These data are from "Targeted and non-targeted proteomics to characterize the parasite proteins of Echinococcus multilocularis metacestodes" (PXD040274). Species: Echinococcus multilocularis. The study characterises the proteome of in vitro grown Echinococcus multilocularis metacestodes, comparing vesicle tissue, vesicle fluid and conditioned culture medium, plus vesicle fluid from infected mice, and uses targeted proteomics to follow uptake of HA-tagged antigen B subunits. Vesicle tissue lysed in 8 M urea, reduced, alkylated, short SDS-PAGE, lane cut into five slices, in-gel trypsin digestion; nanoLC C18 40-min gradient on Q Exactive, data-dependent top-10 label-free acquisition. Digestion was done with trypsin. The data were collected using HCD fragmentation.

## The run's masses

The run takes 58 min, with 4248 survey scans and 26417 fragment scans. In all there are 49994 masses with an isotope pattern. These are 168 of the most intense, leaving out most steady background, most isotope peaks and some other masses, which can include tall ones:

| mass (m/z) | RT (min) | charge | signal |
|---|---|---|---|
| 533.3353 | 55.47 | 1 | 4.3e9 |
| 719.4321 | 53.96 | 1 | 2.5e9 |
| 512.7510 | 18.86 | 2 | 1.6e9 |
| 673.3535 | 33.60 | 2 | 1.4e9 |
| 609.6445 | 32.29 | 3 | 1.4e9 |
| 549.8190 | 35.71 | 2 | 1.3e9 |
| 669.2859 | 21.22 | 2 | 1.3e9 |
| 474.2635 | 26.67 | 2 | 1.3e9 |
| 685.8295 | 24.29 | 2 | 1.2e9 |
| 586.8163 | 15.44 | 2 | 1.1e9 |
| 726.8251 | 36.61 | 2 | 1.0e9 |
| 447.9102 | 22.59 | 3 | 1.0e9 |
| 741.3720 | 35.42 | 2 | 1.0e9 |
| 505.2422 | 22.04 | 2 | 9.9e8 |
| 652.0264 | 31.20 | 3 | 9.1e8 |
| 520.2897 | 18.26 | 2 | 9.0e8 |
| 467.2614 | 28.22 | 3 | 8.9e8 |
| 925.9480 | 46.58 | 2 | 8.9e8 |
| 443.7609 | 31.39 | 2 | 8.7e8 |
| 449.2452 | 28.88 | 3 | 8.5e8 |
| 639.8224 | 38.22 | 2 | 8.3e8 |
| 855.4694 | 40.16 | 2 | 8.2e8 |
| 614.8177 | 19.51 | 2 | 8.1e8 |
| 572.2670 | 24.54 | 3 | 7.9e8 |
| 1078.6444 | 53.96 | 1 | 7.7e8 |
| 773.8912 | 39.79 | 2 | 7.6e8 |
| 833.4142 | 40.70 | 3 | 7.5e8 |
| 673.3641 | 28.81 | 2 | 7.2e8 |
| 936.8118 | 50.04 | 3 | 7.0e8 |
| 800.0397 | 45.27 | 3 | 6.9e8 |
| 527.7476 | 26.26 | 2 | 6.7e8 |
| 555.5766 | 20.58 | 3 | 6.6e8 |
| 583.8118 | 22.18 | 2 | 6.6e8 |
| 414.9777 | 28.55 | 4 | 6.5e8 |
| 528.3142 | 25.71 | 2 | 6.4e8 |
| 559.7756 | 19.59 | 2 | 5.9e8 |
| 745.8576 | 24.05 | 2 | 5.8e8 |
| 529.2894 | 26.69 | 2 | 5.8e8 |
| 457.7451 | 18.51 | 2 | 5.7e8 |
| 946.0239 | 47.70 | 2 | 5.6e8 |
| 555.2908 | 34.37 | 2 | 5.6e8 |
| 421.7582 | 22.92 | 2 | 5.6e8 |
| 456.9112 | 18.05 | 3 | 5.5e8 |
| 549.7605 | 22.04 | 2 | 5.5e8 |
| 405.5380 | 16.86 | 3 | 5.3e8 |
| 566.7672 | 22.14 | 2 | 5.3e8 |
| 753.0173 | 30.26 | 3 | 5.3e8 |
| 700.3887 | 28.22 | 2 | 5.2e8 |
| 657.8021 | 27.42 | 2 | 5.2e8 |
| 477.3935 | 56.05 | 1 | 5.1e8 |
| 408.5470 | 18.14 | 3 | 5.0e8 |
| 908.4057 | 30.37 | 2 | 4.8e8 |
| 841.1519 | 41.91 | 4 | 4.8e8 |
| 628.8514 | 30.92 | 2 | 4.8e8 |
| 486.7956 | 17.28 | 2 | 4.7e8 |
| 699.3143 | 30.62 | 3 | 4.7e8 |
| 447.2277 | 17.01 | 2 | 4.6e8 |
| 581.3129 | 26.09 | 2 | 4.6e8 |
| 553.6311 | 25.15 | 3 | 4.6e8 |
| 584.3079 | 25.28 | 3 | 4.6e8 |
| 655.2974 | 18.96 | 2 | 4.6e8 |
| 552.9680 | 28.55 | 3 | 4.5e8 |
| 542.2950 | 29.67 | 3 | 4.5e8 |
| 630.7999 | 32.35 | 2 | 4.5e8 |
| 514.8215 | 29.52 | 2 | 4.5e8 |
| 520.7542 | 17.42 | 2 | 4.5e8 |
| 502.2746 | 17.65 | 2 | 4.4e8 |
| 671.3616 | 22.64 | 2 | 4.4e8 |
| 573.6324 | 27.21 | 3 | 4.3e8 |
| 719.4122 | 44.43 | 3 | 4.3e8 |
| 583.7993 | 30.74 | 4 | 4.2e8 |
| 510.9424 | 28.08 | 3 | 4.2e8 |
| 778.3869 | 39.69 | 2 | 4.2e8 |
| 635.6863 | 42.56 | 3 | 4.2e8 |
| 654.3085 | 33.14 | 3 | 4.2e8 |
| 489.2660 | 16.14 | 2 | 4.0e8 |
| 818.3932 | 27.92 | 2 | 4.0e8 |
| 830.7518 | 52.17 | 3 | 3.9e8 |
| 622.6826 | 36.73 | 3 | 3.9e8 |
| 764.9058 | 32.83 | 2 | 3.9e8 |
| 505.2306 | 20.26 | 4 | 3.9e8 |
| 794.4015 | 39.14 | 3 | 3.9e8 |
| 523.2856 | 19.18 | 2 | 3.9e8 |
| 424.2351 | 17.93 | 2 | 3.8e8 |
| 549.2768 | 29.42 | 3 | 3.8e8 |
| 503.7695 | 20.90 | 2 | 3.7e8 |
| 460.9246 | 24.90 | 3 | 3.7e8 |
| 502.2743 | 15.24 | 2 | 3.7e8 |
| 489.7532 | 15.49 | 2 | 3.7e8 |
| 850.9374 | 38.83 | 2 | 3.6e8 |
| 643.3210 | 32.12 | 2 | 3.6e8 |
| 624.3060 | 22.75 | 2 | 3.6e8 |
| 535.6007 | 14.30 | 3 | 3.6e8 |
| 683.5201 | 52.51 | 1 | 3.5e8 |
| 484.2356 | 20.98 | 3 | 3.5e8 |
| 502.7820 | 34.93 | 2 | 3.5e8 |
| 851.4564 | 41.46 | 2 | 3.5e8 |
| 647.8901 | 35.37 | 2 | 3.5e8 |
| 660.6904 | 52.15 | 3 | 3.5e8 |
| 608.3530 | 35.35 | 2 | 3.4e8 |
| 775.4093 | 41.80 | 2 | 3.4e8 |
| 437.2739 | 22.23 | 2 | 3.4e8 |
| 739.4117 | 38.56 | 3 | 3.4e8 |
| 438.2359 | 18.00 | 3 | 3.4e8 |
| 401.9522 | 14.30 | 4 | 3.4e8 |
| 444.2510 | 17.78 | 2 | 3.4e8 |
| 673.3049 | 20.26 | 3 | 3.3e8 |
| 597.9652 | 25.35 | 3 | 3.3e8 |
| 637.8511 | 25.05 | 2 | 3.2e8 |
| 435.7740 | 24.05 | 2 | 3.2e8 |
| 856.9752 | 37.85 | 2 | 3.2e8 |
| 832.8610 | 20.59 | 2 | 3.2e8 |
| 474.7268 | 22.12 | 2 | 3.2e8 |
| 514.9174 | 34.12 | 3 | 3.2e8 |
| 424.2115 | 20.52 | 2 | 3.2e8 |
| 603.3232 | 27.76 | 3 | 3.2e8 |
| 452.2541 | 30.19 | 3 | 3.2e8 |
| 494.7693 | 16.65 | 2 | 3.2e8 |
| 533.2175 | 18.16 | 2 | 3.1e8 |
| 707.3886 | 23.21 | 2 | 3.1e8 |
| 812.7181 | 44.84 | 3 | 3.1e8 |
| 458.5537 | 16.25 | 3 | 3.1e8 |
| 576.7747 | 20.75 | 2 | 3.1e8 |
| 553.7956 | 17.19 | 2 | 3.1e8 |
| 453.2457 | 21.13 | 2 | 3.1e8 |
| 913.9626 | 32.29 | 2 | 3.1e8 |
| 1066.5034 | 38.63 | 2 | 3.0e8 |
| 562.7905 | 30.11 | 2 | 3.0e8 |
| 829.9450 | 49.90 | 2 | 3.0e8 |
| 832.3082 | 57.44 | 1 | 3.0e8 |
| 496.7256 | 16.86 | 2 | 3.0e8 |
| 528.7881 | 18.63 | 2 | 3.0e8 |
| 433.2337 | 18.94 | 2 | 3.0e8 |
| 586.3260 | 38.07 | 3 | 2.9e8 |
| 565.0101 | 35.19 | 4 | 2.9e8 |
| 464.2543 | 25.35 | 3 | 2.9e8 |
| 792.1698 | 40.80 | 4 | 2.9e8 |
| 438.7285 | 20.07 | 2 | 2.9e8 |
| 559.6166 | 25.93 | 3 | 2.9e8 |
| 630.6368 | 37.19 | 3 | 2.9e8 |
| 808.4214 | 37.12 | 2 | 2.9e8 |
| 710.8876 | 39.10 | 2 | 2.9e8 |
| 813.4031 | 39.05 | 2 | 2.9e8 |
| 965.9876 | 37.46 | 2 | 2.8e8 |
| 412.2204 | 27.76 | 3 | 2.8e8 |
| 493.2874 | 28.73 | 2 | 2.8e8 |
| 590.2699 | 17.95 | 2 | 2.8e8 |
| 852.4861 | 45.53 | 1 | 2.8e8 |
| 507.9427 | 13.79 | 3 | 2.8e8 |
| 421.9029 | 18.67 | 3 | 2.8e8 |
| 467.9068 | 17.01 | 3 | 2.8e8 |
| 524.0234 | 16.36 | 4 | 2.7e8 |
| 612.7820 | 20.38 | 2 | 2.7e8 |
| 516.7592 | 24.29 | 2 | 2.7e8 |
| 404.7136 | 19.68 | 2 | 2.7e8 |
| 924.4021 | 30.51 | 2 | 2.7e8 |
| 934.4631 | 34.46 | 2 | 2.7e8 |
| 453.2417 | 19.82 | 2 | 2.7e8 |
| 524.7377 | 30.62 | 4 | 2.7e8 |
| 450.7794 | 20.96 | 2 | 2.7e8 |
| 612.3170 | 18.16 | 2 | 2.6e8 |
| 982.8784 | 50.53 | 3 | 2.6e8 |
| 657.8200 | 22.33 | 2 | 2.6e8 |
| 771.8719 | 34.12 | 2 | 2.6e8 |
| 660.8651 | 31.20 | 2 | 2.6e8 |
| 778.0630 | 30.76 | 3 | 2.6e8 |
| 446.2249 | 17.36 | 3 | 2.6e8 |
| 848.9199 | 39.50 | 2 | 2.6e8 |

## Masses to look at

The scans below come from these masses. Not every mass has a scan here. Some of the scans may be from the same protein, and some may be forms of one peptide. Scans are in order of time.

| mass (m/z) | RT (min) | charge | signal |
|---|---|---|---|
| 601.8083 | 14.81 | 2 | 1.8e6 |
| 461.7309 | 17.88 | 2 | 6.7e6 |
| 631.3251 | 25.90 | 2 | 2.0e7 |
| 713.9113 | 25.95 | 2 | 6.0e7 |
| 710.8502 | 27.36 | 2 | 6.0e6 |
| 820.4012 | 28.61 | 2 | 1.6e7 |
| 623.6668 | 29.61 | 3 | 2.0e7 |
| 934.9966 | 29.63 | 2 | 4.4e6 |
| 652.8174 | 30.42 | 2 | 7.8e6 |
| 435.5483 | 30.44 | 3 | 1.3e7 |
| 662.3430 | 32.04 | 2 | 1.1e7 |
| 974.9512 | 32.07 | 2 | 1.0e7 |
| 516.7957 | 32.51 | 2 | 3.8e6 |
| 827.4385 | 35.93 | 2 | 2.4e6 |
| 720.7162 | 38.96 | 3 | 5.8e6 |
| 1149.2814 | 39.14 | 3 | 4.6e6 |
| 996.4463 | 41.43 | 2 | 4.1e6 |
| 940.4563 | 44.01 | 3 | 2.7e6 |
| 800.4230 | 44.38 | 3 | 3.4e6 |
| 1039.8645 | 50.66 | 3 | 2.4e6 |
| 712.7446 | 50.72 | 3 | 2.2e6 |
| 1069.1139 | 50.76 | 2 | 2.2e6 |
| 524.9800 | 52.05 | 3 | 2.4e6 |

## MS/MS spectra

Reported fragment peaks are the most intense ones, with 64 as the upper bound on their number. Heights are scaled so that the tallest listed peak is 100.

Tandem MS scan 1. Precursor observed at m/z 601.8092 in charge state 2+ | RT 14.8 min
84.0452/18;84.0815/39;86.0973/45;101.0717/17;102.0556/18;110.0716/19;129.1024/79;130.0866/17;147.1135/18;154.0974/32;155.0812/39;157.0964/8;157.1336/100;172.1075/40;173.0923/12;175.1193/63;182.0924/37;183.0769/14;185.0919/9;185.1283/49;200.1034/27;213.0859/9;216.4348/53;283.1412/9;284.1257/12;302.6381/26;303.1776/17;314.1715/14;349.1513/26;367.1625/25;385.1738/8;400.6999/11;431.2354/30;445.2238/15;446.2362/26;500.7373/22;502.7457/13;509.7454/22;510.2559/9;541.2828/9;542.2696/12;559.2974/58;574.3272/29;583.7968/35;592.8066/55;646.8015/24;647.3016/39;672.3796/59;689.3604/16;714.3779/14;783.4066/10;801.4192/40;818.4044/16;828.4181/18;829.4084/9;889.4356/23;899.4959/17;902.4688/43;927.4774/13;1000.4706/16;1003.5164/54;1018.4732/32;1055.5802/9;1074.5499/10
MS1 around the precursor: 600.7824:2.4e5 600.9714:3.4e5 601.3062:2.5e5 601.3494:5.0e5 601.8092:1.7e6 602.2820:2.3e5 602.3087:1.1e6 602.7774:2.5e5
Candidate: QATTEIQQQR
Posterior probability: 0.99
Source protein: Diaphanous (EmuJ_000858900, A0A068Y891)
Annotation: 175.1193 is y1, 303.1776 is y2, 431.2354 is y3, 559.2974 is y4, 672.3796 is y5, 801.4192 is y6, 902.4688 is y7, 1003.5164 is y8, 1074.5499 is y9, 200.1034 is b2, 541.2828 is y4-H2O, 542.2696 is y4-NH3, 783.4066 is y6-H2O, 182.0924 is b2-H2O, 183.0769 is b2-NH3, 283.1412 is b3-H2O, 284.1257 is b3-NH3, 385.1738 is b4-NH3, 101.0717 is a1, 172.1075 is a2, 592.8066 is precursor-H2O++, 84.0452 is imm. E-H2O, 86.0973 is imm. L/I, 102.0556 is imm. E

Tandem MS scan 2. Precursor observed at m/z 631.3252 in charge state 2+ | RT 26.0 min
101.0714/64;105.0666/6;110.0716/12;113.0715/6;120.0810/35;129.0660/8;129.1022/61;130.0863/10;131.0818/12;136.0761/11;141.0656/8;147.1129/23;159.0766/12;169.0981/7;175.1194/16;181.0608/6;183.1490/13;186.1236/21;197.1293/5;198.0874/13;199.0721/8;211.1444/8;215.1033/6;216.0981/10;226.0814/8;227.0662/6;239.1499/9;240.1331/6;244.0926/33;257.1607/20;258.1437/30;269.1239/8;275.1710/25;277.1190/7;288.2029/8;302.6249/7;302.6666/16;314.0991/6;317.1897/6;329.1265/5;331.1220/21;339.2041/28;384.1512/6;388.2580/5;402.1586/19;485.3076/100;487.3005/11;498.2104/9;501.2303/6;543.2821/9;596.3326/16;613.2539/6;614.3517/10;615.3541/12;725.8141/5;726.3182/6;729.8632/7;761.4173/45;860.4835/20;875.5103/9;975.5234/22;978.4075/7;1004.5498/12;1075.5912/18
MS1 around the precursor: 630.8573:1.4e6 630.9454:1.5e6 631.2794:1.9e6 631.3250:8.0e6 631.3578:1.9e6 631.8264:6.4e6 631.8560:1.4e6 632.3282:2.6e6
Candidate: ASQDVFEPIQK
Posterior probability: 0.99
Source protein: mRNA binding protein (EmuJ_000091800, A0A087VY13)
Annotation: 147.1129 is y1, 275.1710 is y2, 388.2580 is y3, 485.3076 is y4, 614.3517 is y5, 761.4173 is y6, 860.4835 is y7, 975.5234 is y8, 159.0766 is b2, 402.1586 is b4, 501.2303 is b5, 129.1022 is y1-H2O, 130.0863 is y1-NH3, 258.1437 is y2-NH3, 543.2821 is y9-H2O++, 141.0656 is b2-H2O, 269.1239 is b3-H2O, 384.1512 is b4-H2O, 131.0818 is a2, 183.1490 is internal PI-CO, 198.0874 is internal SQ-H2O, 211.1444 is internal PI, 215.1033 is internal DV, 216.0981 is internal SQ, 244.0926 is internal QD, 277.1190 is internal FE, 331.1220 is internal SQD, 339.2041 is internal PIQ, 101.0714 is imm. Q, 120.0810 is imm. F
Further peaks fit a co-eluting peptide: GKAELFQGIAAR, charge 2, m/z 630.86; its peaks: 175.1194 is y1, 186.1236 is b2, 257.1607 is b3, 487.3005 is y5, 615.3541 is y6, 875.5103 is y8, 1004.5498 is y9, 1075.5912 is y10

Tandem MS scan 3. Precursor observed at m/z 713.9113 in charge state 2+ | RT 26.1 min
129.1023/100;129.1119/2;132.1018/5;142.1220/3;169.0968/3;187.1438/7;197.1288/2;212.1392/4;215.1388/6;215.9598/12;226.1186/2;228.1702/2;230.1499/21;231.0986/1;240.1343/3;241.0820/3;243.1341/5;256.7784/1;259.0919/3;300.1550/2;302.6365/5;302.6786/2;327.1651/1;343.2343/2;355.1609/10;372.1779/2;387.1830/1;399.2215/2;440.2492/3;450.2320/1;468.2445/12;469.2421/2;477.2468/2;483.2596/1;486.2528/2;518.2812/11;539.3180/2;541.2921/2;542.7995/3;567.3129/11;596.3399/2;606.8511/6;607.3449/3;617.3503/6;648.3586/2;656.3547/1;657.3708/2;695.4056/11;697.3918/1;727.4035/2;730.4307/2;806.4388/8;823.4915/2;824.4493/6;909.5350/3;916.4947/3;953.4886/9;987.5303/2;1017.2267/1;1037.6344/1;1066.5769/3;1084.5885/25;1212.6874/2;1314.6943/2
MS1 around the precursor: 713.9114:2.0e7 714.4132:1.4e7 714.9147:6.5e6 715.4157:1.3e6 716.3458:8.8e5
Candidate: no confident match

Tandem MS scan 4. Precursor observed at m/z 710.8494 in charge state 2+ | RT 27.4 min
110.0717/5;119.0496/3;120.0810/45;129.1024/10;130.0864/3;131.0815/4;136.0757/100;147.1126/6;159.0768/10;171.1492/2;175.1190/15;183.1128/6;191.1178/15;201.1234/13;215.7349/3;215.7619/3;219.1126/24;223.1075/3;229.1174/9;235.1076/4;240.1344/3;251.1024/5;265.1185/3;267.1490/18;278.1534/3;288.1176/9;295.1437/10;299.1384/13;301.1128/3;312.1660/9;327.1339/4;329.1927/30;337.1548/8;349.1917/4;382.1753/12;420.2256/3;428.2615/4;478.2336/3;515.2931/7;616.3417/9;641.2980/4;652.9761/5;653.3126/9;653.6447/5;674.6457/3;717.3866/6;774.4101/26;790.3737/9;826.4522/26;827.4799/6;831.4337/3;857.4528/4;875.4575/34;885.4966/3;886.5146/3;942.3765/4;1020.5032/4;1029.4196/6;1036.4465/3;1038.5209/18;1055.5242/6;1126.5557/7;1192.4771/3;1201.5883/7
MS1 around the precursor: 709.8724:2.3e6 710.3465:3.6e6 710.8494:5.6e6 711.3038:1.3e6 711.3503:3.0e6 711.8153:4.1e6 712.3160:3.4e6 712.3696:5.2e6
Candidate: FAYYTGTTSVPGR selected as M+1
Posterior probability: 0.90
Source protein: Small ribosomal subunit protein uS2 (EmuJ_000720100, A0A068Y4E0)
Annotation: 175.1190 is y1, 329.1927 is y3, 428.2615 is y4, 515.2931 is y5, 616.3417 is y6, 717.3866 is y7, 774.4101 is y8, 875.4575 is y9, 1038.5209 is y10, 1201.5883 is y11, 219.1126 is b2, 382.1753 is b3, 312.1660 is y3-NH3, 857.4528 is y9-H2O, 1020.5032 is y10-H2O, 191.1178 is a2, 131.0815 is internal TG-CO, 159.0768 is internal TG, 235.1076 is internal AY, 265.1185 is internal YT, 299.1384 is internal YY-CO, 327.1339 is internal YY, 120.0810 is imm. F, 136.0757 is imm. Y
Further peaks fit a co-eluting peptide: LDYSDDAYEAMK, charge 2, m/z 710.80; its peaks: 147.1126 is y1, 229.1174 is b2, 278.1534 is y2, 349.1917 is y3, 478.2336 is y4, 641.2980 is y5, 1029.4196 is y9, 1192.4771 is y10

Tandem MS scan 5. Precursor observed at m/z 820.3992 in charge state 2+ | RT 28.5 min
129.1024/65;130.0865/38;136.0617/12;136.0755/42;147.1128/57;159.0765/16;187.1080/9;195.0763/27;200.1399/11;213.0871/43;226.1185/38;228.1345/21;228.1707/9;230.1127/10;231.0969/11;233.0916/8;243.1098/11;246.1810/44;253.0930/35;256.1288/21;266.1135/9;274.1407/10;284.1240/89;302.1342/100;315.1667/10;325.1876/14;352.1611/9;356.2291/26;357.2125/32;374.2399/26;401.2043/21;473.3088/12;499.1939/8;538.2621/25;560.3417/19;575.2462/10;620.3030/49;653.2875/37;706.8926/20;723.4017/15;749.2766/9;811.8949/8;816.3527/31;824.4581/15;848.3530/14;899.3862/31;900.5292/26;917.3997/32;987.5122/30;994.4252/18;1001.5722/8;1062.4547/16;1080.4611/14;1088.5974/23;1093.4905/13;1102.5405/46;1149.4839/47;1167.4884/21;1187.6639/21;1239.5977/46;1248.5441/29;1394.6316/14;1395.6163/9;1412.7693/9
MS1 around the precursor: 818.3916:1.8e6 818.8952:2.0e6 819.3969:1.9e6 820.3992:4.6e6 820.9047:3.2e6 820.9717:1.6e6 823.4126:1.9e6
Candidate: (+42.01)-TSAVHDYTYSVQVK
Posterior probability: 0.99
Source protein: mRNA binding protein (EmuJ_000091800, A0A087VY13)
Annotation: 147.1128 is y1, 246.1810 is y2, 374.2399 is y3, 473.3088 is y4, 560.3417 is y5, 723.4017 is y6, 824.4581 is y7, 987.5122 is y8, 1102.5405 is y9, 1239.5977 is y10, 620.3030 is y10++, 231.0969 is b2, 302.1342 is b3, 401.2043 is b4, 538.2621 is b5, 653.2875 is b6, 816.3527 is b7, 917.3997 is b8, 1080.4611 is b9, 1167.4884 is b10, 1394.6316 is b12, 129.1024 is y1-H2O, 130.0865 is y1-NH3, 228.1707 is y2-H2O, 356.2291 is y3-H2O, 357.2125 is y3-NH3, 213.0871 is b2-H2O, 284.1240 is b3-H2O, 899.3862 is b8-H2O, 1062.4547 is b9-H2O, 1149.4839 is b10-H2O, 575.2462 is b10-H2O++, 1248.5441 is b11-H2O, 274.1407 is a3, 811.8949 is precursor-NH3++, 159.0765 is internal SA, 187.1080 is internal SV, 200.1399 is internal VQ-CO, 228.1345 is internal VQ, 253.0930 is internal HD, 315.1667 is internal SVQ, 352.1611 is internal VHD, 136.0755 is imm. Y

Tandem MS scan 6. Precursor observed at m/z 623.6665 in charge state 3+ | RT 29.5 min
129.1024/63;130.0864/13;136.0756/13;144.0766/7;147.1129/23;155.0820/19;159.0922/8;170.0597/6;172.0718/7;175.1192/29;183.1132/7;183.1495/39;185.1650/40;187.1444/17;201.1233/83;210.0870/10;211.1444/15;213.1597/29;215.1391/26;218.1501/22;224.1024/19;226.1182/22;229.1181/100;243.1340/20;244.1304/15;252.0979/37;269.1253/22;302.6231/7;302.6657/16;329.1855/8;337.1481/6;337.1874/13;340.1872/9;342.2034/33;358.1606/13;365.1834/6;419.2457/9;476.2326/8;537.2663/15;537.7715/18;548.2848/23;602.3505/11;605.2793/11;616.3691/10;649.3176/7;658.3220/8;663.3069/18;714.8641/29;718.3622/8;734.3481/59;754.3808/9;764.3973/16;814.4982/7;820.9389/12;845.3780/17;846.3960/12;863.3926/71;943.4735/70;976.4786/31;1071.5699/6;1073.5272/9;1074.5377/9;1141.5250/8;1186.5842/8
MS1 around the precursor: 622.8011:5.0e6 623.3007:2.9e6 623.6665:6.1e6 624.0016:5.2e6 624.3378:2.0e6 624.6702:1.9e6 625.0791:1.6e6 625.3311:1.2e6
Candidate: VELVLEDKPQIEEEAK
Posterior probability: 0.99
Source protein: mRNA binding protein (EmuJ_000091800, A0A087VY13)
Annotation: 147.1129 is y1, 218.1501 is y2, 476.2326 is y4, 605.2793 is y5, 718.3622 is y6, 943.4735 is y8, 1071.5699 is y9, 1186.5842 is y10, 658.3220 is y11++, 714.8641 is y12++, 764.3973 is y13++, 820.9389 is y14++, 229.1181 is b2, 342.2034 is b3, 129.1024 is y1-H2O, 130.0864 is y1-NH3, 329.1855 is y3-H2O, 649.3176 is y11-H2O++, 201.1233 is a2, 358.1606 is internal LED
Further peaks fit a co-eluting peptide: NGPLEADELMR, charge 2, m/z 622.80; its peaks: 172.0718 is b2, 175.1192 is y1, 269.1253 is b3, 419.2457 is y3, 548.2848 is y4, 734.3481 is y6, 863.3926 is y7, 976.4786 is y8, 1073.5272 is y9

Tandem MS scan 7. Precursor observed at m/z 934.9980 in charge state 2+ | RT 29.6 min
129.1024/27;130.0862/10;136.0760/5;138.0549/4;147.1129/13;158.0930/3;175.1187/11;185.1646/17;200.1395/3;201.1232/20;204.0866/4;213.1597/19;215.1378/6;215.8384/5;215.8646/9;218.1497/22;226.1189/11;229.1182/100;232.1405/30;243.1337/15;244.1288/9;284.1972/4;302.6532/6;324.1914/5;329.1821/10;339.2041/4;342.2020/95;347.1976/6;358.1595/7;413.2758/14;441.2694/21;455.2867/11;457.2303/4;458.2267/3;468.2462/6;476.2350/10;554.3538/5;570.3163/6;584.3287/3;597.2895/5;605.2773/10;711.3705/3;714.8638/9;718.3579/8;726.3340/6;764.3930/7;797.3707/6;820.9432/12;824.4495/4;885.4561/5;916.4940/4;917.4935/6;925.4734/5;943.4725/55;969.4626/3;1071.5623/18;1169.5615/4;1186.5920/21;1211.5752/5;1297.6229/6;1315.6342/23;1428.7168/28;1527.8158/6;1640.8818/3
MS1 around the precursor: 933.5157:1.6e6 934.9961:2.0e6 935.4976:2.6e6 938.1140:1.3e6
Same neutral mass as scan 6, at another charge and at about the same time. Recurring here: scan 6's y5, y6, y8, y9, y10, y12++, y13++ and y14++.
Candidate: VELVLEDKPQIEEEAK
Posterior probability: 0.99
Source protein: mRNA binding protein (EmuJ_000091800, A0A087VY13)
Annotation: 147.1129 is y1, 218.1497 is y2, 476.2350 is y4, 605.2773 is y5, 718.3579 is y6, 943.4725 is y8, 1071.5623 is y9, 1186.5920 is y10, 1315.6342 is y11, 1428.7168 is y12, 714.8638 is y12++, 764.3930 is y13++, 1640.8818 is y14, 820.9432 is y14++, 885.4561 is y15++, 229.1182 is b2, 342.2020 is b3, 441.2694 is b4, 554.3538 is b5, 129.1024 is y1-H2O, 130.0862 is y1-NH3, 200.1395 is y2-H2O, 329.1821 is y3-H2O, 458.2267 is y4-H2O, 1169.5615 is y10-NH3, 1297.6229 is y11-H2O, 324.1914 is b3-H2O, 201.1232 is a2, 413.2758 is a4, 185.1646 is internal LV-CO, 213.1597 is internal LV, 215.1378 is internal EL-CO, 226.1189 is internal PQ, 243.1337 is internal EL, 244.1288 is internal DK, 339.2041 is internal PQI, 358.1595 is internal LED, 455.2867 is internal ELVL, 457.2303 is internal VLED, 468.2462 is internal PQIE, 597.2895 is internal PQIEE, 726.3340 is internal PQIEEE

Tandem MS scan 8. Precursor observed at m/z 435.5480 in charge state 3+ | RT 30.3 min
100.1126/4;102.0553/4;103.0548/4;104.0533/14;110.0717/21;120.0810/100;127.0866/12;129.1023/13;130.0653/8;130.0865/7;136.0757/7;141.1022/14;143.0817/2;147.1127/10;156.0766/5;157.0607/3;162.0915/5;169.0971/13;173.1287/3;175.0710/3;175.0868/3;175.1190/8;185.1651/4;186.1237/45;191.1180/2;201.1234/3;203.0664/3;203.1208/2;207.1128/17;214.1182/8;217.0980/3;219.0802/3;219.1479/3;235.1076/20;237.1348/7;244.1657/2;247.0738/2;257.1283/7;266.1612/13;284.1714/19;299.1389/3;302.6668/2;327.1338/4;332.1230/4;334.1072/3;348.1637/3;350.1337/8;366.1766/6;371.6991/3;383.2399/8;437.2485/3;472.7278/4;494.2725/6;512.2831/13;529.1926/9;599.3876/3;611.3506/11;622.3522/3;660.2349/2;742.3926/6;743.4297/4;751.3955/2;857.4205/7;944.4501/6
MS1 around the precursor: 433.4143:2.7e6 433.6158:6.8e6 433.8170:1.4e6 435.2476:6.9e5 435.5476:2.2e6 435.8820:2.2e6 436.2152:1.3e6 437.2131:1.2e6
Candidate: NVFSDMVEVHK
Posterior probability: 0.99
Source protein: mRNA binding protein (EmuJ_000091800, A0A087VY13)
Annotation: 147.1127 is y1, 284.1714 is y2, 383.2399 is y3, 512.2831 is y4, 611.3506 is y5, 742.3926 is y6, 371.6991 is y6++, 857.4205 is y7, 944.4501 is y8, 472.7278 is y8++, 214.1182 is b2, 129.1023 is y1-H2O, 130.0865 is y1-NH3, 266.1612 is y2-H2O, 494.2725 is y4-H2O, 186.1237 is a2, 175.0710 is internal SD-CO, 203.0664 is internal SD, 207.1128 is internal FS-CO, 217.0980 is internal FS-H2O, 219.0802 is internal DM-CO, 235.1076 is internal FS, 237.1348 is internal VH, 247.0738 is internal DM, 332.1230 is internal FSD-H2O, 334.1072 is internal SDM, 348.1637 is internal EVH-H2O, 350.1337 is internal FSD, 366.1766 is internal EVH, 102.0553 is imm. E, 104.0533 is imm. M, 110.0717 is imm. H, 120.0810 is imm. F

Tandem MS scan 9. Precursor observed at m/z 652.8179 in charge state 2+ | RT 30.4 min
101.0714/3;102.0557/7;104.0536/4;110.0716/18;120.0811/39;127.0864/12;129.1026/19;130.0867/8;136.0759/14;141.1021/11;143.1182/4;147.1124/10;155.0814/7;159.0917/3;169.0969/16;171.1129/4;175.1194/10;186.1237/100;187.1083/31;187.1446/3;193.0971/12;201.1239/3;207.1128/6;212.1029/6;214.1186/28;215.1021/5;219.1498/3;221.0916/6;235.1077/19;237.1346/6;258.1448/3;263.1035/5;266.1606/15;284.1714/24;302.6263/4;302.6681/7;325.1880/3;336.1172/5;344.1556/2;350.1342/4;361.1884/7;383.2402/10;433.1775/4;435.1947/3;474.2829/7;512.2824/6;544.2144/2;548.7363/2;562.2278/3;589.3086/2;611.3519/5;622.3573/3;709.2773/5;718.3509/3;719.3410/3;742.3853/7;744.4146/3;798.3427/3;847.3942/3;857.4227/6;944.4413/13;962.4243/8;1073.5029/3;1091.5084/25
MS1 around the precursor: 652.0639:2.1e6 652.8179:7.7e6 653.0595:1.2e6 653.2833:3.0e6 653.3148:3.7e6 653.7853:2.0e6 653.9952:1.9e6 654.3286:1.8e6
Same neutral mass as scan 8, in a different charge state and at about the same time. Recurring here: scan 8's y1, y2, y3, y4, y5, y6, y7 and y8.
Candidate: NVFSDMVEVHK
Posterior probability: 0.99
Source protein: mRNA binding protein (EmuJ_000091800, A0A087VY13)
Annotation: 147.1124 is y1, 284.1714 is y2, 383.2402 is y3, 512.2824 is y4, 611.3519 is y5, 742.3853 is y6, 857.4227 is y7, 944.4413 is y8, 1091.5084 is y9, 214.1186 is b2, 361.1884 is b3, 129.1026 is y1-H2O, 130.0867 is y1-NH3, 266.1606 is y2-H2O, 1073.5029 is y9-H2O, 344.1556 is b3-NH3, 186.1237 is a2, 207.1128 is internal FS-CO, 235.1077 is internal FS, 237.1346 is internal VH, 350.1342 is internal FSD, 433.1775 is internal SDMV, 102.0557 is imm. E, 104.0536 is imm. M, 110.0716 is imm. H, 120.0811 is imm. F

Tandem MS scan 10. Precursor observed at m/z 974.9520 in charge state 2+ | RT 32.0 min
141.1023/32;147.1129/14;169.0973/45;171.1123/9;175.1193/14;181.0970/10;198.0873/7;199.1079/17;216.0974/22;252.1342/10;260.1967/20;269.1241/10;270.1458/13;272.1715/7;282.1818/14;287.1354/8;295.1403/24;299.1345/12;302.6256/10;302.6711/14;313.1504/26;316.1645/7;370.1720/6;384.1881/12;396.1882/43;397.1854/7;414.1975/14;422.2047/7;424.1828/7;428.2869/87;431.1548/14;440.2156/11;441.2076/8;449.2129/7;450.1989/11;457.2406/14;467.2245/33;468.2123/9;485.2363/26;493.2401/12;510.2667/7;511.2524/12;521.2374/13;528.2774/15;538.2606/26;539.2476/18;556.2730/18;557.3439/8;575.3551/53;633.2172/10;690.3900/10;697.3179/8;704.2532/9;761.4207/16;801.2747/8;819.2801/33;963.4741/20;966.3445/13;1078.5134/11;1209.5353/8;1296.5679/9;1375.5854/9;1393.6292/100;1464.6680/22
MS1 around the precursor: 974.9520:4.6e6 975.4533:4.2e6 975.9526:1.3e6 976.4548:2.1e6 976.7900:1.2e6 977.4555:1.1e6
Candidate: APTNTAPSMDSDADFPALK
Posterior probability: 0.99
Source protein: mRNA binding protein (EmuJ_000091800, A0A087VY13)
Annotation: 147.1129 is y1, 260.1967 is y2, 428.2869 is y4, 575.3551 is y5, 761.4207 is y7, 963.4741 is y9, 1078.5134 is y10, 1209.5353 is y11, 1296.5679 is y12, 1393.6292 is y13, 697.3179 is y13++, 1464.6680 is y14, 169.0973 is b2, 270.1458 is b3, 384.1881 is b4, 485.2363 is b5, 556.2730 is b6, 252.1342 is b3-H2O, 467.2245 is b5-H2O, 468.2123 is b5-NH3, 538.2606 is b6-H2O, 539.2476 is b6-NH3, 141.1023 is a2, 457.2406 is a5, 528.2774 is a6, 171.1123 is internal PT-CO, 181.0970 is internal PT-H2O, 198.0873 is internal TN-H2O, 199.1079 is internal PT, 216.0974 is internal TN, 269.1241 is internal NTA-H2O, 282.1818 is internal PAL, 287.1354 is internal NTA, 295.1403 is internal PTN-H2O, 313.1504 is internal PTN, 316.1645 is internal FPA, 414.1975 is internal PTNT, 633.2172 is internal PSMDSD

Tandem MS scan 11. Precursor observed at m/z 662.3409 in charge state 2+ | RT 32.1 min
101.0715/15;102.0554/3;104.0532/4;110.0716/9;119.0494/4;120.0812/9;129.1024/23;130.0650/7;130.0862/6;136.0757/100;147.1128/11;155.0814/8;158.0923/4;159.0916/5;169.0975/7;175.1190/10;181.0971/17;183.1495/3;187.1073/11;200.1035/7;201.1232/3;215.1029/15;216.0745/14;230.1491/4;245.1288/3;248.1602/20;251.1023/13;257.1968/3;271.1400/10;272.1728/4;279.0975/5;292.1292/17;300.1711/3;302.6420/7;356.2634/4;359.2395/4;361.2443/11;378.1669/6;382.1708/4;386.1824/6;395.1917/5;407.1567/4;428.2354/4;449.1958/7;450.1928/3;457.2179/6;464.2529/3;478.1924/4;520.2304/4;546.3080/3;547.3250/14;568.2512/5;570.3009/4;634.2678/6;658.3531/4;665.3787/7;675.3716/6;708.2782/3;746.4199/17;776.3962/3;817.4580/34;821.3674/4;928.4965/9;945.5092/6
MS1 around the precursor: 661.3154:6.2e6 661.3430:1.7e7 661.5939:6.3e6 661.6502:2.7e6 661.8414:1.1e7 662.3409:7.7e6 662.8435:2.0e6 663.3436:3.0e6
Candidate: unknown

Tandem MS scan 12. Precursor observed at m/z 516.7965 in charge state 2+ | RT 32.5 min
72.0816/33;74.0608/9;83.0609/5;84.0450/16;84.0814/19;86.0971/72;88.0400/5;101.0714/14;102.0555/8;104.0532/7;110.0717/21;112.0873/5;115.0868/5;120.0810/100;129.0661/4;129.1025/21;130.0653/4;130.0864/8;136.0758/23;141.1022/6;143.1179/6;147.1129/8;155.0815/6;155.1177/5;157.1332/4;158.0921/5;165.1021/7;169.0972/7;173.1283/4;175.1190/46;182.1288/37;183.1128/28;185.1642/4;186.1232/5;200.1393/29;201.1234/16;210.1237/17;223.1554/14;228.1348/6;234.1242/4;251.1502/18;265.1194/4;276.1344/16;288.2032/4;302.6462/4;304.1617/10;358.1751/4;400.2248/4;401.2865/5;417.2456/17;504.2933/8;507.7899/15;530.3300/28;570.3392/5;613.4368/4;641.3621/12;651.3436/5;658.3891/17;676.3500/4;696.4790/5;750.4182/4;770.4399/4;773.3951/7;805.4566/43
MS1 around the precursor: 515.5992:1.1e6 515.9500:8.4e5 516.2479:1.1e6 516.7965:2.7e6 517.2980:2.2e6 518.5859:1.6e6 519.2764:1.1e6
Candidate: QVFQLLER
Posterior probability: 0.99
Source protein: Diaphanous (EmuJ_000858900, A0A068Y891)
Annotation: 175.1190 is y1, 304.1617 is y2, 417.2456 is y3, 530.3300 is y4, 658.3891 is y5, 805.4566 is y6, 228.1348 is b2, 158.0921 is y1-NH3, 641.3621 is y5-NH3, 210.1237 is b2-H2O, 358.1751 is b3-NH3, 101.0714 is a1, 200.1393 is a2, 507.7899 is precursor-H2O++, 276.1344 is internal FQ, 72.0816 is imm. V, 84.0450 is imm. E-H2O, 86.0971 is imm. L/I, 102.0555 is imm. E, 112.0873 is imm. R-NH3, 120.0810 is imm. F

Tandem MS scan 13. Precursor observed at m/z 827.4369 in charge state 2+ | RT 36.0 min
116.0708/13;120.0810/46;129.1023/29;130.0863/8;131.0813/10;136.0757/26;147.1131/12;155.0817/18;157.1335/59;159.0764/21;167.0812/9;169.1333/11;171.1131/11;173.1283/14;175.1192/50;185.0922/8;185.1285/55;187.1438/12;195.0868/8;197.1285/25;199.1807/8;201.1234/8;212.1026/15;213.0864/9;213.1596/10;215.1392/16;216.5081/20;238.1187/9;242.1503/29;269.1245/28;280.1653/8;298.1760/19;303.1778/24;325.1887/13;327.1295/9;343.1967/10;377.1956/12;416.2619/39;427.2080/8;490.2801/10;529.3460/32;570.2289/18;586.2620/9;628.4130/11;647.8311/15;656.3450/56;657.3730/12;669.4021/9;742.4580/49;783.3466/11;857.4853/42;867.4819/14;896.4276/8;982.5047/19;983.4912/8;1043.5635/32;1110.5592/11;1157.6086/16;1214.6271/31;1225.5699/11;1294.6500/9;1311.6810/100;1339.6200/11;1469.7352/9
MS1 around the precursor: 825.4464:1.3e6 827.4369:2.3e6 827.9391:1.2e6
Candidate: ALGTPGNWDNVIIQR
Posterior probability: 0.99
Source protein: Aspartate aminotransferase (EmuJ_000778900, A0A068Y5Z4)
Annotation: 175.1192 is y1, 303.1778 is y2, 416.2619 is y3, 529.3460 is y4, 628.4130 is y5, 742.4580 is y6, 857.4853 is y7, 1043.5635 is y8, 1157.6086 is y9, 1214.6271 is y10, 1311.6810 is y11, 656.3450 is y11++, 185.1285 is b2, 242.1503 is b3, 343.1967 is b4, 1294.6500 is y11-NH3, 647.8311 is y11-NH3++, 325.1887 is b4-H2O, 157.1335 is a2, 131.0813 is internal GT-CO, 155.0817 is internal PG, 159.0764 is internal GT, 171.1131 is internal LG, 213.1596 is internal VI, 269.1245 is internal PGN, 570.2289 is internal PGNWD

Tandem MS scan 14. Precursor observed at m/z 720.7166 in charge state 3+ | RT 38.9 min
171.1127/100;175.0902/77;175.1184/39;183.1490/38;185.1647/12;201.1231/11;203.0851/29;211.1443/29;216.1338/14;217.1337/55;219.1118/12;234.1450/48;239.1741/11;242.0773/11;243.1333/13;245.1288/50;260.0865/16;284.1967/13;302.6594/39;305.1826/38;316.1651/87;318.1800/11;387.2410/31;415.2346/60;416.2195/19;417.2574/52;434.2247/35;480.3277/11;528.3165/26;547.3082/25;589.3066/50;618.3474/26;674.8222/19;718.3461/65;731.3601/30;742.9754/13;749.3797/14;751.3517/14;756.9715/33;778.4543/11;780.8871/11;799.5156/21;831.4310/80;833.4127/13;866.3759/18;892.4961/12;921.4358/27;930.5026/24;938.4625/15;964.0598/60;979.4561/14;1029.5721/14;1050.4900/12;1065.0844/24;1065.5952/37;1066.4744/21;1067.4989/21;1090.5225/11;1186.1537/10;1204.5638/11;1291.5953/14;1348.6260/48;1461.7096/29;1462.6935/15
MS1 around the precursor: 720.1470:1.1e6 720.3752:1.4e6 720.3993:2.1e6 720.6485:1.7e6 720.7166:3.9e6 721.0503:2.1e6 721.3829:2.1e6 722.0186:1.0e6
Candidate: AVLPFAVIGSNC(+57.02)VIEGDGGKR selected as M+1
Posterior probability: 0.99
Source protein: Septin 4 (EmuJ_000220300, A0A087W162)
Annotation: 175.1184 is y1, 417.2574 is y4, 589.3066 is y6, 718.3461 is y7, 831.4310 is y8, 416.2195 is y8++, 930.5026 is y9, 1090.5225 is y10, 1204.5638 is y11, 1291.5953 is y12, 1348.6260 is y13, 674.8222 is y13++, 1461.7096 is y14, 731.3601 is y14++, 780.8871 is y15++, 938.4625 is y18++, 171.1127 is b2, 284.1967 is b3, 528.3165 is b5, 316.1651 is internal PFA, 318.1800 is internal FAV, 415.2346 is internal PFAV

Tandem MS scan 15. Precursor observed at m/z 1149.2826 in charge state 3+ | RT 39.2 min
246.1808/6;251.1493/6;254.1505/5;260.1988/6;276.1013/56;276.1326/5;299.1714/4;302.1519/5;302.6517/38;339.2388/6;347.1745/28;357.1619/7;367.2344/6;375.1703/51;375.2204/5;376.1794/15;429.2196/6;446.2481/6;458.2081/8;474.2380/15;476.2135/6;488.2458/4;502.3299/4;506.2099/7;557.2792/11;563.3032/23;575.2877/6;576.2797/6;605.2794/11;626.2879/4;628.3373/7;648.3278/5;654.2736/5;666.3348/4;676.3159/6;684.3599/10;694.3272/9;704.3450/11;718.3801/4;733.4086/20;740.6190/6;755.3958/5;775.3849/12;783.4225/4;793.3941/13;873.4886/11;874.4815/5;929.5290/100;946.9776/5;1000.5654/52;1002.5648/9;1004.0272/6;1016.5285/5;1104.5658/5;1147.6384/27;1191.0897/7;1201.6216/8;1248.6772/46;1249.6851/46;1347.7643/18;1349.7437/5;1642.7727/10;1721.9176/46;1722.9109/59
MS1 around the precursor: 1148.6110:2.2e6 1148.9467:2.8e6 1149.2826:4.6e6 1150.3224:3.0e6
Candidate: no reliable match

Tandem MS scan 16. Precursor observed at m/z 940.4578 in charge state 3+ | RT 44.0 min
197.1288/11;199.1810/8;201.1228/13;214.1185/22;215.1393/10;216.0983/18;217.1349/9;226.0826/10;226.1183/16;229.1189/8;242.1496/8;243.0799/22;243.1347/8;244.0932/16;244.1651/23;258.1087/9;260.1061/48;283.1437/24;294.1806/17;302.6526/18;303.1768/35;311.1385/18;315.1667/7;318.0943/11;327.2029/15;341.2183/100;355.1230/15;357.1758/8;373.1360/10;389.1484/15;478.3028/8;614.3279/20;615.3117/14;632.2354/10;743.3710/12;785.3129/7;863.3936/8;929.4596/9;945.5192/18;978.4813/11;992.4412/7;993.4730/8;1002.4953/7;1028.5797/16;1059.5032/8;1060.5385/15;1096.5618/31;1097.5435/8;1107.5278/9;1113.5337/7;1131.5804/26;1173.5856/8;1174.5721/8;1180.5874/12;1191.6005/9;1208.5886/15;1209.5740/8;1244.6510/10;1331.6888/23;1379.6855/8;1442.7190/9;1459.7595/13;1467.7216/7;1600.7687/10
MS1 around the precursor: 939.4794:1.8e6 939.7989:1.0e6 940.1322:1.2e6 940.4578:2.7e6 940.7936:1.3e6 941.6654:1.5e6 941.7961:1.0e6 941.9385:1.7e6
Candidate: MQENELASDDLLQSLADNFNTKPPK selected as M+1
Posterior probability: 0.90
Source protein: Diaphanous (EmuJ_000858900, A0A068Y891)
Annotation: 244.1651 is y2, 341.2183 is y3, 945.5192 is y8, 1060.5385 is y9, 1131.5804 is y10, 1244.6510 is y11, 1331.6888 is y12, 1459.7595 is y13, 260.1061 is b2, 389.1484 is b3, 632.2354 is b5, 614.3279 is y11-NH3++, 1442.7190 is y13-NH3, 243.0799 is b2-NH3, 318.0943 is internal SDD, 327.2029 is internal TKP, 355.1230 is internal ENE-H2O, 357.1758 is internal NEL, 373.1360 is internal ENE

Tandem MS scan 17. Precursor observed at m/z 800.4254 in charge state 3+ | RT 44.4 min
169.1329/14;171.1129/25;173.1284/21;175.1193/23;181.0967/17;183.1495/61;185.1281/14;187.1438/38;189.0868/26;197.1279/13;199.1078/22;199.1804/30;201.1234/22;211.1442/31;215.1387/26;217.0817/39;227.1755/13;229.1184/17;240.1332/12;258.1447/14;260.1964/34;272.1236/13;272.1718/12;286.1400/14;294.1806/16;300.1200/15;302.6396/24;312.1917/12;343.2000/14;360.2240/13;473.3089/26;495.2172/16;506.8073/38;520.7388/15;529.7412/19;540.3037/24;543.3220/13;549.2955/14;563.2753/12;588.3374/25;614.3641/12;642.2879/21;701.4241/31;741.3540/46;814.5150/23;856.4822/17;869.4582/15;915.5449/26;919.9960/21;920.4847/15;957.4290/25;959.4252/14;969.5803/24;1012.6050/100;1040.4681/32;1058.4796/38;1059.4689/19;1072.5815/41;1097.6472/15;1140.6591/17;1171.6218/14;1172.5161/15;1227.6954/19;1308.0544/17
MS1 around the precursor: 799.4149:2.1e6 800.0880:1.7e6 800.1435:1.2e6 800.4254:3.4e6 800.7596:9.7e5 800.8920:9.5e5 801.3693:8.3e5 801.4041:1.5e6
Candidate: LEHDFVTDTLSGAPTLLDLNVK selected as M+1
Posterior probability: 0.99
Source protein: NADH dehydrogenase [ubiquinone] 1 alpha subcomplex subunit 9, mitochondrial (EmuJ_000915700, A0A068YH34)
Annotation: 360.2240 is y3, 473.3089 is y4, 588.3374 is y5, 701.4241 is y6, 814.5150 is y7, 915.5449 is y8, 1012.6050 is y9, 506.8073 is y9++, 1140.6591 is y11, 1227.6954 is y12, 495.2172 is b4, 642.2879 is b5, 741.3540 is b6, 957.4290 is b8, 1058.4796 is b9, 529.7412 is b9++, 343.2000 is y3-NH3, 1040.4681 is b9-H2O, 520.7388 is b9-H2O++, 215.1387 is a2, 240.1332 is internal LSG-H2O, 258.1447 is internal LSG, 294.1806 is internal PTL-H2O, 312.1917 is internal PTL, 540.3037 is internal PTLLD

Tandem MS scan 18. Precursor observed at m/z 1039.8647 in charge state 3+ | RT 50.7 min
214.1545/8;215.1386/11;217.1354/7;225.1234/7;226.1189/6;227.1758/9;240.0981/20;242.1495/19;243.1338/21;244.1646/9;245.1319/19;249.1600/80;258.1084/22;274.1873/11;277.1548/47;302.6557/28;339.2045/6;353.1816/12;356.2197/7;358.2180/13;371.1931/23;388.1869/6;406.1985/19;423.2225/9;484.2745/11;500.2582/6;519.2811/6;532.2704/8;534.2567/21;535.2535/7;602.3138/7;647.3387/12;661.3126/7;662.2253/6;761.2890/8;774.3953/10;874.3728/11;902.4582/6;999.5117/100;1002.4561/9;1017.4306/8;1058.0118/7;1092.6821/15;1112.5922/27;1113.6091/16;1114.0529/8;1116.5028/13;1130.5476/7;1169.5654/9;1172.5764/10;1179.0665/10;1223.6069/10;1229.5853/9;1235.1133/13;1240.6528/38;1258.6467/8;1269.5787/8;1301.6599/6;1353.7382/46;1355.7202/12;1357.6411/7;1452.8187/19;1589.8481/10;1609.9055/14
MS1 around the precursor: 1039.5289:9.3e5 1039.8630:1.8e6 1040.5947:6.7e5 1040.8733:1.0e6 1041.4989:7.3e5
Candidate: YLEQILELYDDMHVIQLPQLEEEVR selected as M+2
Posterior probability: 0.99
Source protein: ATPase ASNA1 homolog (EmuJ_000247000, A0A087W236)
Annotation: 274.1873 is y2, 532.2704 is y4, 661.3126 is y5, 774.3953 is y6, 902.4582 is y7, 999.5117 is y8, 500.2582 is y8++, 1112.5922 is y9, 1240.6528 is y10, 1353.7382 is y11, 1452.8187 is y12, 1589.8481 is y13, 1114.0529 is y18++, 1235.1133 is y20++, 277.1548 is b2, 406.1985 is b3, 534.2567 is b4, 647.3387 is b5, 1169.5654 is y19-H2O++, 388.1869 is b3-H2O, 249.1600 is a2, 214.1545 is internal QI-CO, 215.1386 is internal LE-CO, 225.1234 is internal LE-H2O, 226.1189 is internal PQ, 227.1758 is internal IL, 240.0981 is internal EQ-H2O, 242.1495 is internal QI, 243.1338 is internal LE, 258.1084 is internal EQ, 339.2045 is internal QLP, 353.1816 is internal LEQ-H2O, 356.2197 is internal ILE, 371.1931 is internal LEQ, 484.2745 is internal LEQI, 519.2811 is internal LELY

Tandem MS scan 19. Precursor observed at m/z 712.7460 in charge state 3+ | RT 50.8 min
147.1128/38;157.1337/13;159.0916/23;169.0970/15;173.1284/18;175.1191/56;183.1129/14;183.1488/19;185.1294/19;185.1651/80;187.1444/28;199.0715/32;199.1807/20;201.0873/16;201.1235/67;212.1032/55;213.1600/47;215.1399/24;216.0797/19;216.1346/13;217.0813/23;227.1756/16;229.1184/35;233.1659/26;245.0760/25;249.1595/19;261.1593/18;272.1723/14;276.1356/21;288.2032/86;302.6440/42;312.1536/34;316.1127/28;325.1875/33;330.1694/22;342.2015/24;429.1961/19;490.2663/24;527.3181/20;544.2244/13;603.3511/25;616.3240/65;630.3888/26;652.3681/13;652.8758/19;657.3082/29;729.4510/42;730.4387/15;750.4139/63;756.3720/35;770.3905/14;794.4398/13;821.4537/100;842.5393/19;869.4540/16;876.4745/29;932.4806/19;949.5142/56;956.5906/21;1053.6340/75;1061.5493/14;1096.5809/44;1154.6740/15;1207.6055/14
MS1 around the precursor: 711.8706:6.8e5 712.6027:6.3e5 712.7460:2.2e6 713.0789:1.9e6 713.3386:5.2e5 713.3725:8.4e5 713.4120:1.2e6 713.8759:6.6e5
Candidate: IVEVDEALLTPNIVEQLLK
Posterior probability: 0.99
Source protein: Diaphanous (EmuJ_000858900, A0A068Y891)
Annotation: 147.1128 is y1, 187.1444 is y3++, 630.3888 is y5, 729.4510 is y6, 842.5393 is y7, 956.5906 is y8, 1053.6340 is y9, 527.3181 is y9++, 1154.6740 is y10, 213.1600 is b2, 342.2015 is b3, 756.3720 is b7, 869.4540 is b8, 185.1651 is a2, 316.1127 is internal DEA, 325.1875 is internal PNI, 429.1961 is internal DEAL
Further peaks fit a co-eluting peptide: ESLFQAFLSDLR, charge 2, m/z 713.37; its peaks: 175.1191 is y1, 217.0813 is b2, 288.2032 is y2, 603.3511 is y5, 750.4139 is y6, 821.4537 is y7, 949.5142 is y8, 1096.5809 is y9

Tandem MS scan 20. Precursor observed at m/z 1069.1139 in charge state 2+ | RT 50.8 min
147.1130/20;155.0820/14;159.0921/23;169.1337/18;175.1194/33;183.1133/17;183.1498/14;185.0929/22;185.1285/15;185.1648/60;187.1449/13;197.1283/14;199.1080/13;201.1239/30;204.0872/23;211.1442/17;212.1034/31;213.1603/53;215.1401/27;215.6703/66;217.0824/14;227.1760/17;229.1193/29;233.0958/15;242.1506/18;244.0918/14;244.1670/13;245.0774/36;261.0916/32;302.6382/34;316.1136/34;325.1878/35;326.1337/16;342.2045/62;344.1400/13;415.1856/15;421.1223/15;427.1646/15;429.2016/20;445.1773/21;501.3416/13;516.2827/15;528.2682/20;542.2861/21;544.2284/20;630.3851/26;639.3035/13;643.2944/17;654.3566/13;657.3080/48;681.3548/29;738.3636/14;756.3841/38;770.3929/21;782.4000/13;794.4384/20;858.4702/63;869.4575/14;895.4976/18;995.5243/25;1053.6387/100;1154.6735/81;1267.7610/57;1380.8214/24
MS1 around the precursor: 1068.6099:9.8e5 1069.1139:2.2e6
Candidate: IVEVDEALLTPNIVEQLLK selected as M+1
Posterior probability: 0.99
Source protein: Diaphanous (EmuJ_000858900, A0A068Y891)
Annotation: 147.1130 is y1, 501.3416 is y4, 630.3851 is y5, 1053.6387 is y9, 1154.6735 is y10, 1267.7610 is y11, 1380.8214 is y12, 213.1603 is b2, 342.2045 is b3, 756.3841 is b7, 869.4575 is b8, 738.3636 is b7-H2O, 185.1648 is a2, 316.1136 is internal DEA, 325.1878 is internal PNI, 415.1856 is internal VDEA, 429.2016 is internal DEAL, 681.3548 is internal PNIVEQ

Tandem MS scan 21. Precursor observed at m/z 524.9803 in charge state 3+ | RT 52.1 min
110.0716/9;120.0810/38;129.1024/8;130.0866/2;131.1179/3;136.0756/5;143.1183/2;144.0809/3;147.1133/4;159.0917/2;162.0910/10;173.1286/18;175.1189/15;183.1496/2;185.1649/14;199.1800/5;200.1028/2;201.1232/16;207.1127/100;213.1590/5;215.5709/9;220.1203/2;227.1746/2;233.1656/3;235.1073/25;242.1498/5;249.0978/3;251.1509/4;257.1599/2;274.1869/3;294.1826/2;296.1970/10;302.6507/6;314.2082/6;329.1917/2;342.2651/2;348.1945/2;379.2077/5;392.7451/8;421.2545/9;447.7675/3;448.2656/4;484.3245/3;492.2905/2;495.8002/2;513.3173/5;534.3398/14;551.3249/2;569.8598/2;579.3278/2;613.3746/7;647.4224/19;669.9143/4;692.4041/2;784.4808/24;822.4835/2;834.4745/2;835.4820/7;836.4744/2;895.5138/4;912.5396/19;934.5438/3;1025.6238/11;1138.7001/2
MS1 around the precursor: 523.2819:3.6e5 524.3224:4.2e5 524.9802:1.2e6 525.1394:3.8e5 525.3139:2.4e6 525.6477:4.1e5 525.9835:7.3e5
Candidate: SFLSILQHLLFVR
Posterior probability: 0.99
Source protein: Diaphanous (EmuJ_000858900, A0A068Y891)
Annotation: 175.1189 is y1, 274.1869 is y2, 421.2545 is y3, 534.3398 is y4, 647.4224 is y5, 784.4808 is y6, 392.7451 is y6++, 912.5396 is y7, 1025.6238 is y8, 513.3173 is y8++, 1138.7001 is y9, 569.8598 is y9++, 613.3746 is y10++, 669.9143 is y11++, 235.1073 is b2, 348.1945 is b3, 257.1599 is y2-NH3, 895.5138 is y7-NH3, 448.2656 is y7-NH3++, 207.1127 is a2, 173.1286 is internal LS-CO, 199.1800 is internal IL-CO, 201.1232 is internal LS, 227.1746 is internal IL, 242.1498 is internal LQ, 251.1509 is internal HL, 296.1970 is internal LSI-H2O, 314.2082 is internal LSI, 379.2077 is internal LQH, 492.2905 is internal ILQH, 110.0716 is imm. H, 120.0810 is imm. F

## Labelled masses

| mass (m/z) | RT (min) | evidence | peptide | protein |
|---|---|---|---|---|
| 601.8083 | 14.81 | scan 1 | QATTEIQQQR | Diaphanous (A0A068Y891) |
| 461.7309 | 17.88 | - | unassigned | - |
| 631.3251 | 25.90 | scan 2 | ASQDVFEPIQK | mRNA binding protein (A0A087VY13) |
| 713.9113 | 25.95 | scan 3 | unassigned | - |
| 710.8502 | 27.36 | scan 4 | FAYYTGTTSVPGR selected as M+1 | Small ribosomal subunit protein uS2 (A0A068Y4E0) |
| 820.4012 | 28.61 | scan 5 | (+42.01)-TSAVHDYTYSVQVK | mRNA binding protein (A0A087VY13) |
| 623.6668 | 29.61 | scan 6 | VELVLEDKPQIEEEAK | mRNA binding protein (A0A087VY13) |
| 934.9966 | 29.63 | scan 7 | VELVLEDKPQIEEEAK | mRNA binding protein (A0A087VY13) |
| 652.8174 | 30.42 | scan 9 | NVFSDMVEVHK | mRNA binding protein (A0A087VY13) |
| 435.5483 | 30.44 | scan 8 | NVFSDMVEVHK | mRNA binding protein (A0A087VY13) |
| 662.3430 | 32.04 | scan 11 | unassigned | - |
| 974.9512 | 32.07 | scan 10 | APTNTAPSMDSDADFPALK | mRNA binding protein (A0A087VY13) |
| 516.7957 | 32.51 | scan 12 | QVFQLLER | Diaphanous (A0A068Y891) |
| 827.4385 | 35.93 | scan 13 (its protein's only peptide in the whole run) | ALGTPGNWDNVIIQR | Aspartate aminotransferase (A0A068Y5Z4) (rests on one peptide) |
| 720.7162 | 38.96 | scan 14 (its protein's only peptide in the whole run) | AVLPFAVIGSNC(+57.02)VIEGDGGKR selected as M+1 | Septin 4 (A0A087W162) (rests on one peptide) |
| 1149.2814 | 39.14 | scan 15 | unassigned | - |
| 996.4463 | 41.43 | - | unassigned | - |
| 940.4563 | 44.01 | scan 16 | MQENELASDDLLQSLADNFNTKPPK selected as M+1 | Diaphanous (A0A068Y891) |
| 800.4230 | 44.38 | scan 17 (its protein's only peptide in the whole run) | LEHDFVTDTLSGAPTLLDLNVK selected as M+1 | NADH dehydrogenase [ubiquinone] 1 alpha subcomplex subunit 9, mitochondrial (A0A068YH34) (rests on one peptide) |
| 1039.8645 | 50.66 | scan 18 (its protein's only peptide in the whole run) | YLEQILELYDDMHVIQLPQLEEEVR selected as M+2 | ATPase ASNA1 homolog (A0A087W236) (rests on one peptide) |
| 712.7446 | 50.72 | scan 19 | IVEVDEALLTPNIVEQLLK | Diaphanous (A0A068Y891) |
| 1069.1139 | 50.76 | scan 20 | IVEVDEALLTPNIVEQLLK selected as M+1 | Diaphanous (A0A068Y891) |
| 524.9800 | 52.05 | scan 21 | SFLSILQHLLFVR | Diaphanous (A0A068Y891) |

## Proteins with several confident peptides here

- Scans 1, 12, 16, 19, 20 and 21: 5 peptides of Diaphanous (EmuJ_000858900, A0A068Y891). These scans cover residues 378-385, 395-407, 607-631, 697-715 and 966-975 of its 1081 residues.
- Scans 2, 5, 6, 7, 8, 9 and 10: 5 peptides of mRNA binding protein (EmuJ_000091800, A0A087VY13). These scans cover residues 2-15, 56-66, 224-234, 242-257 and 443-461 of its 461 residues.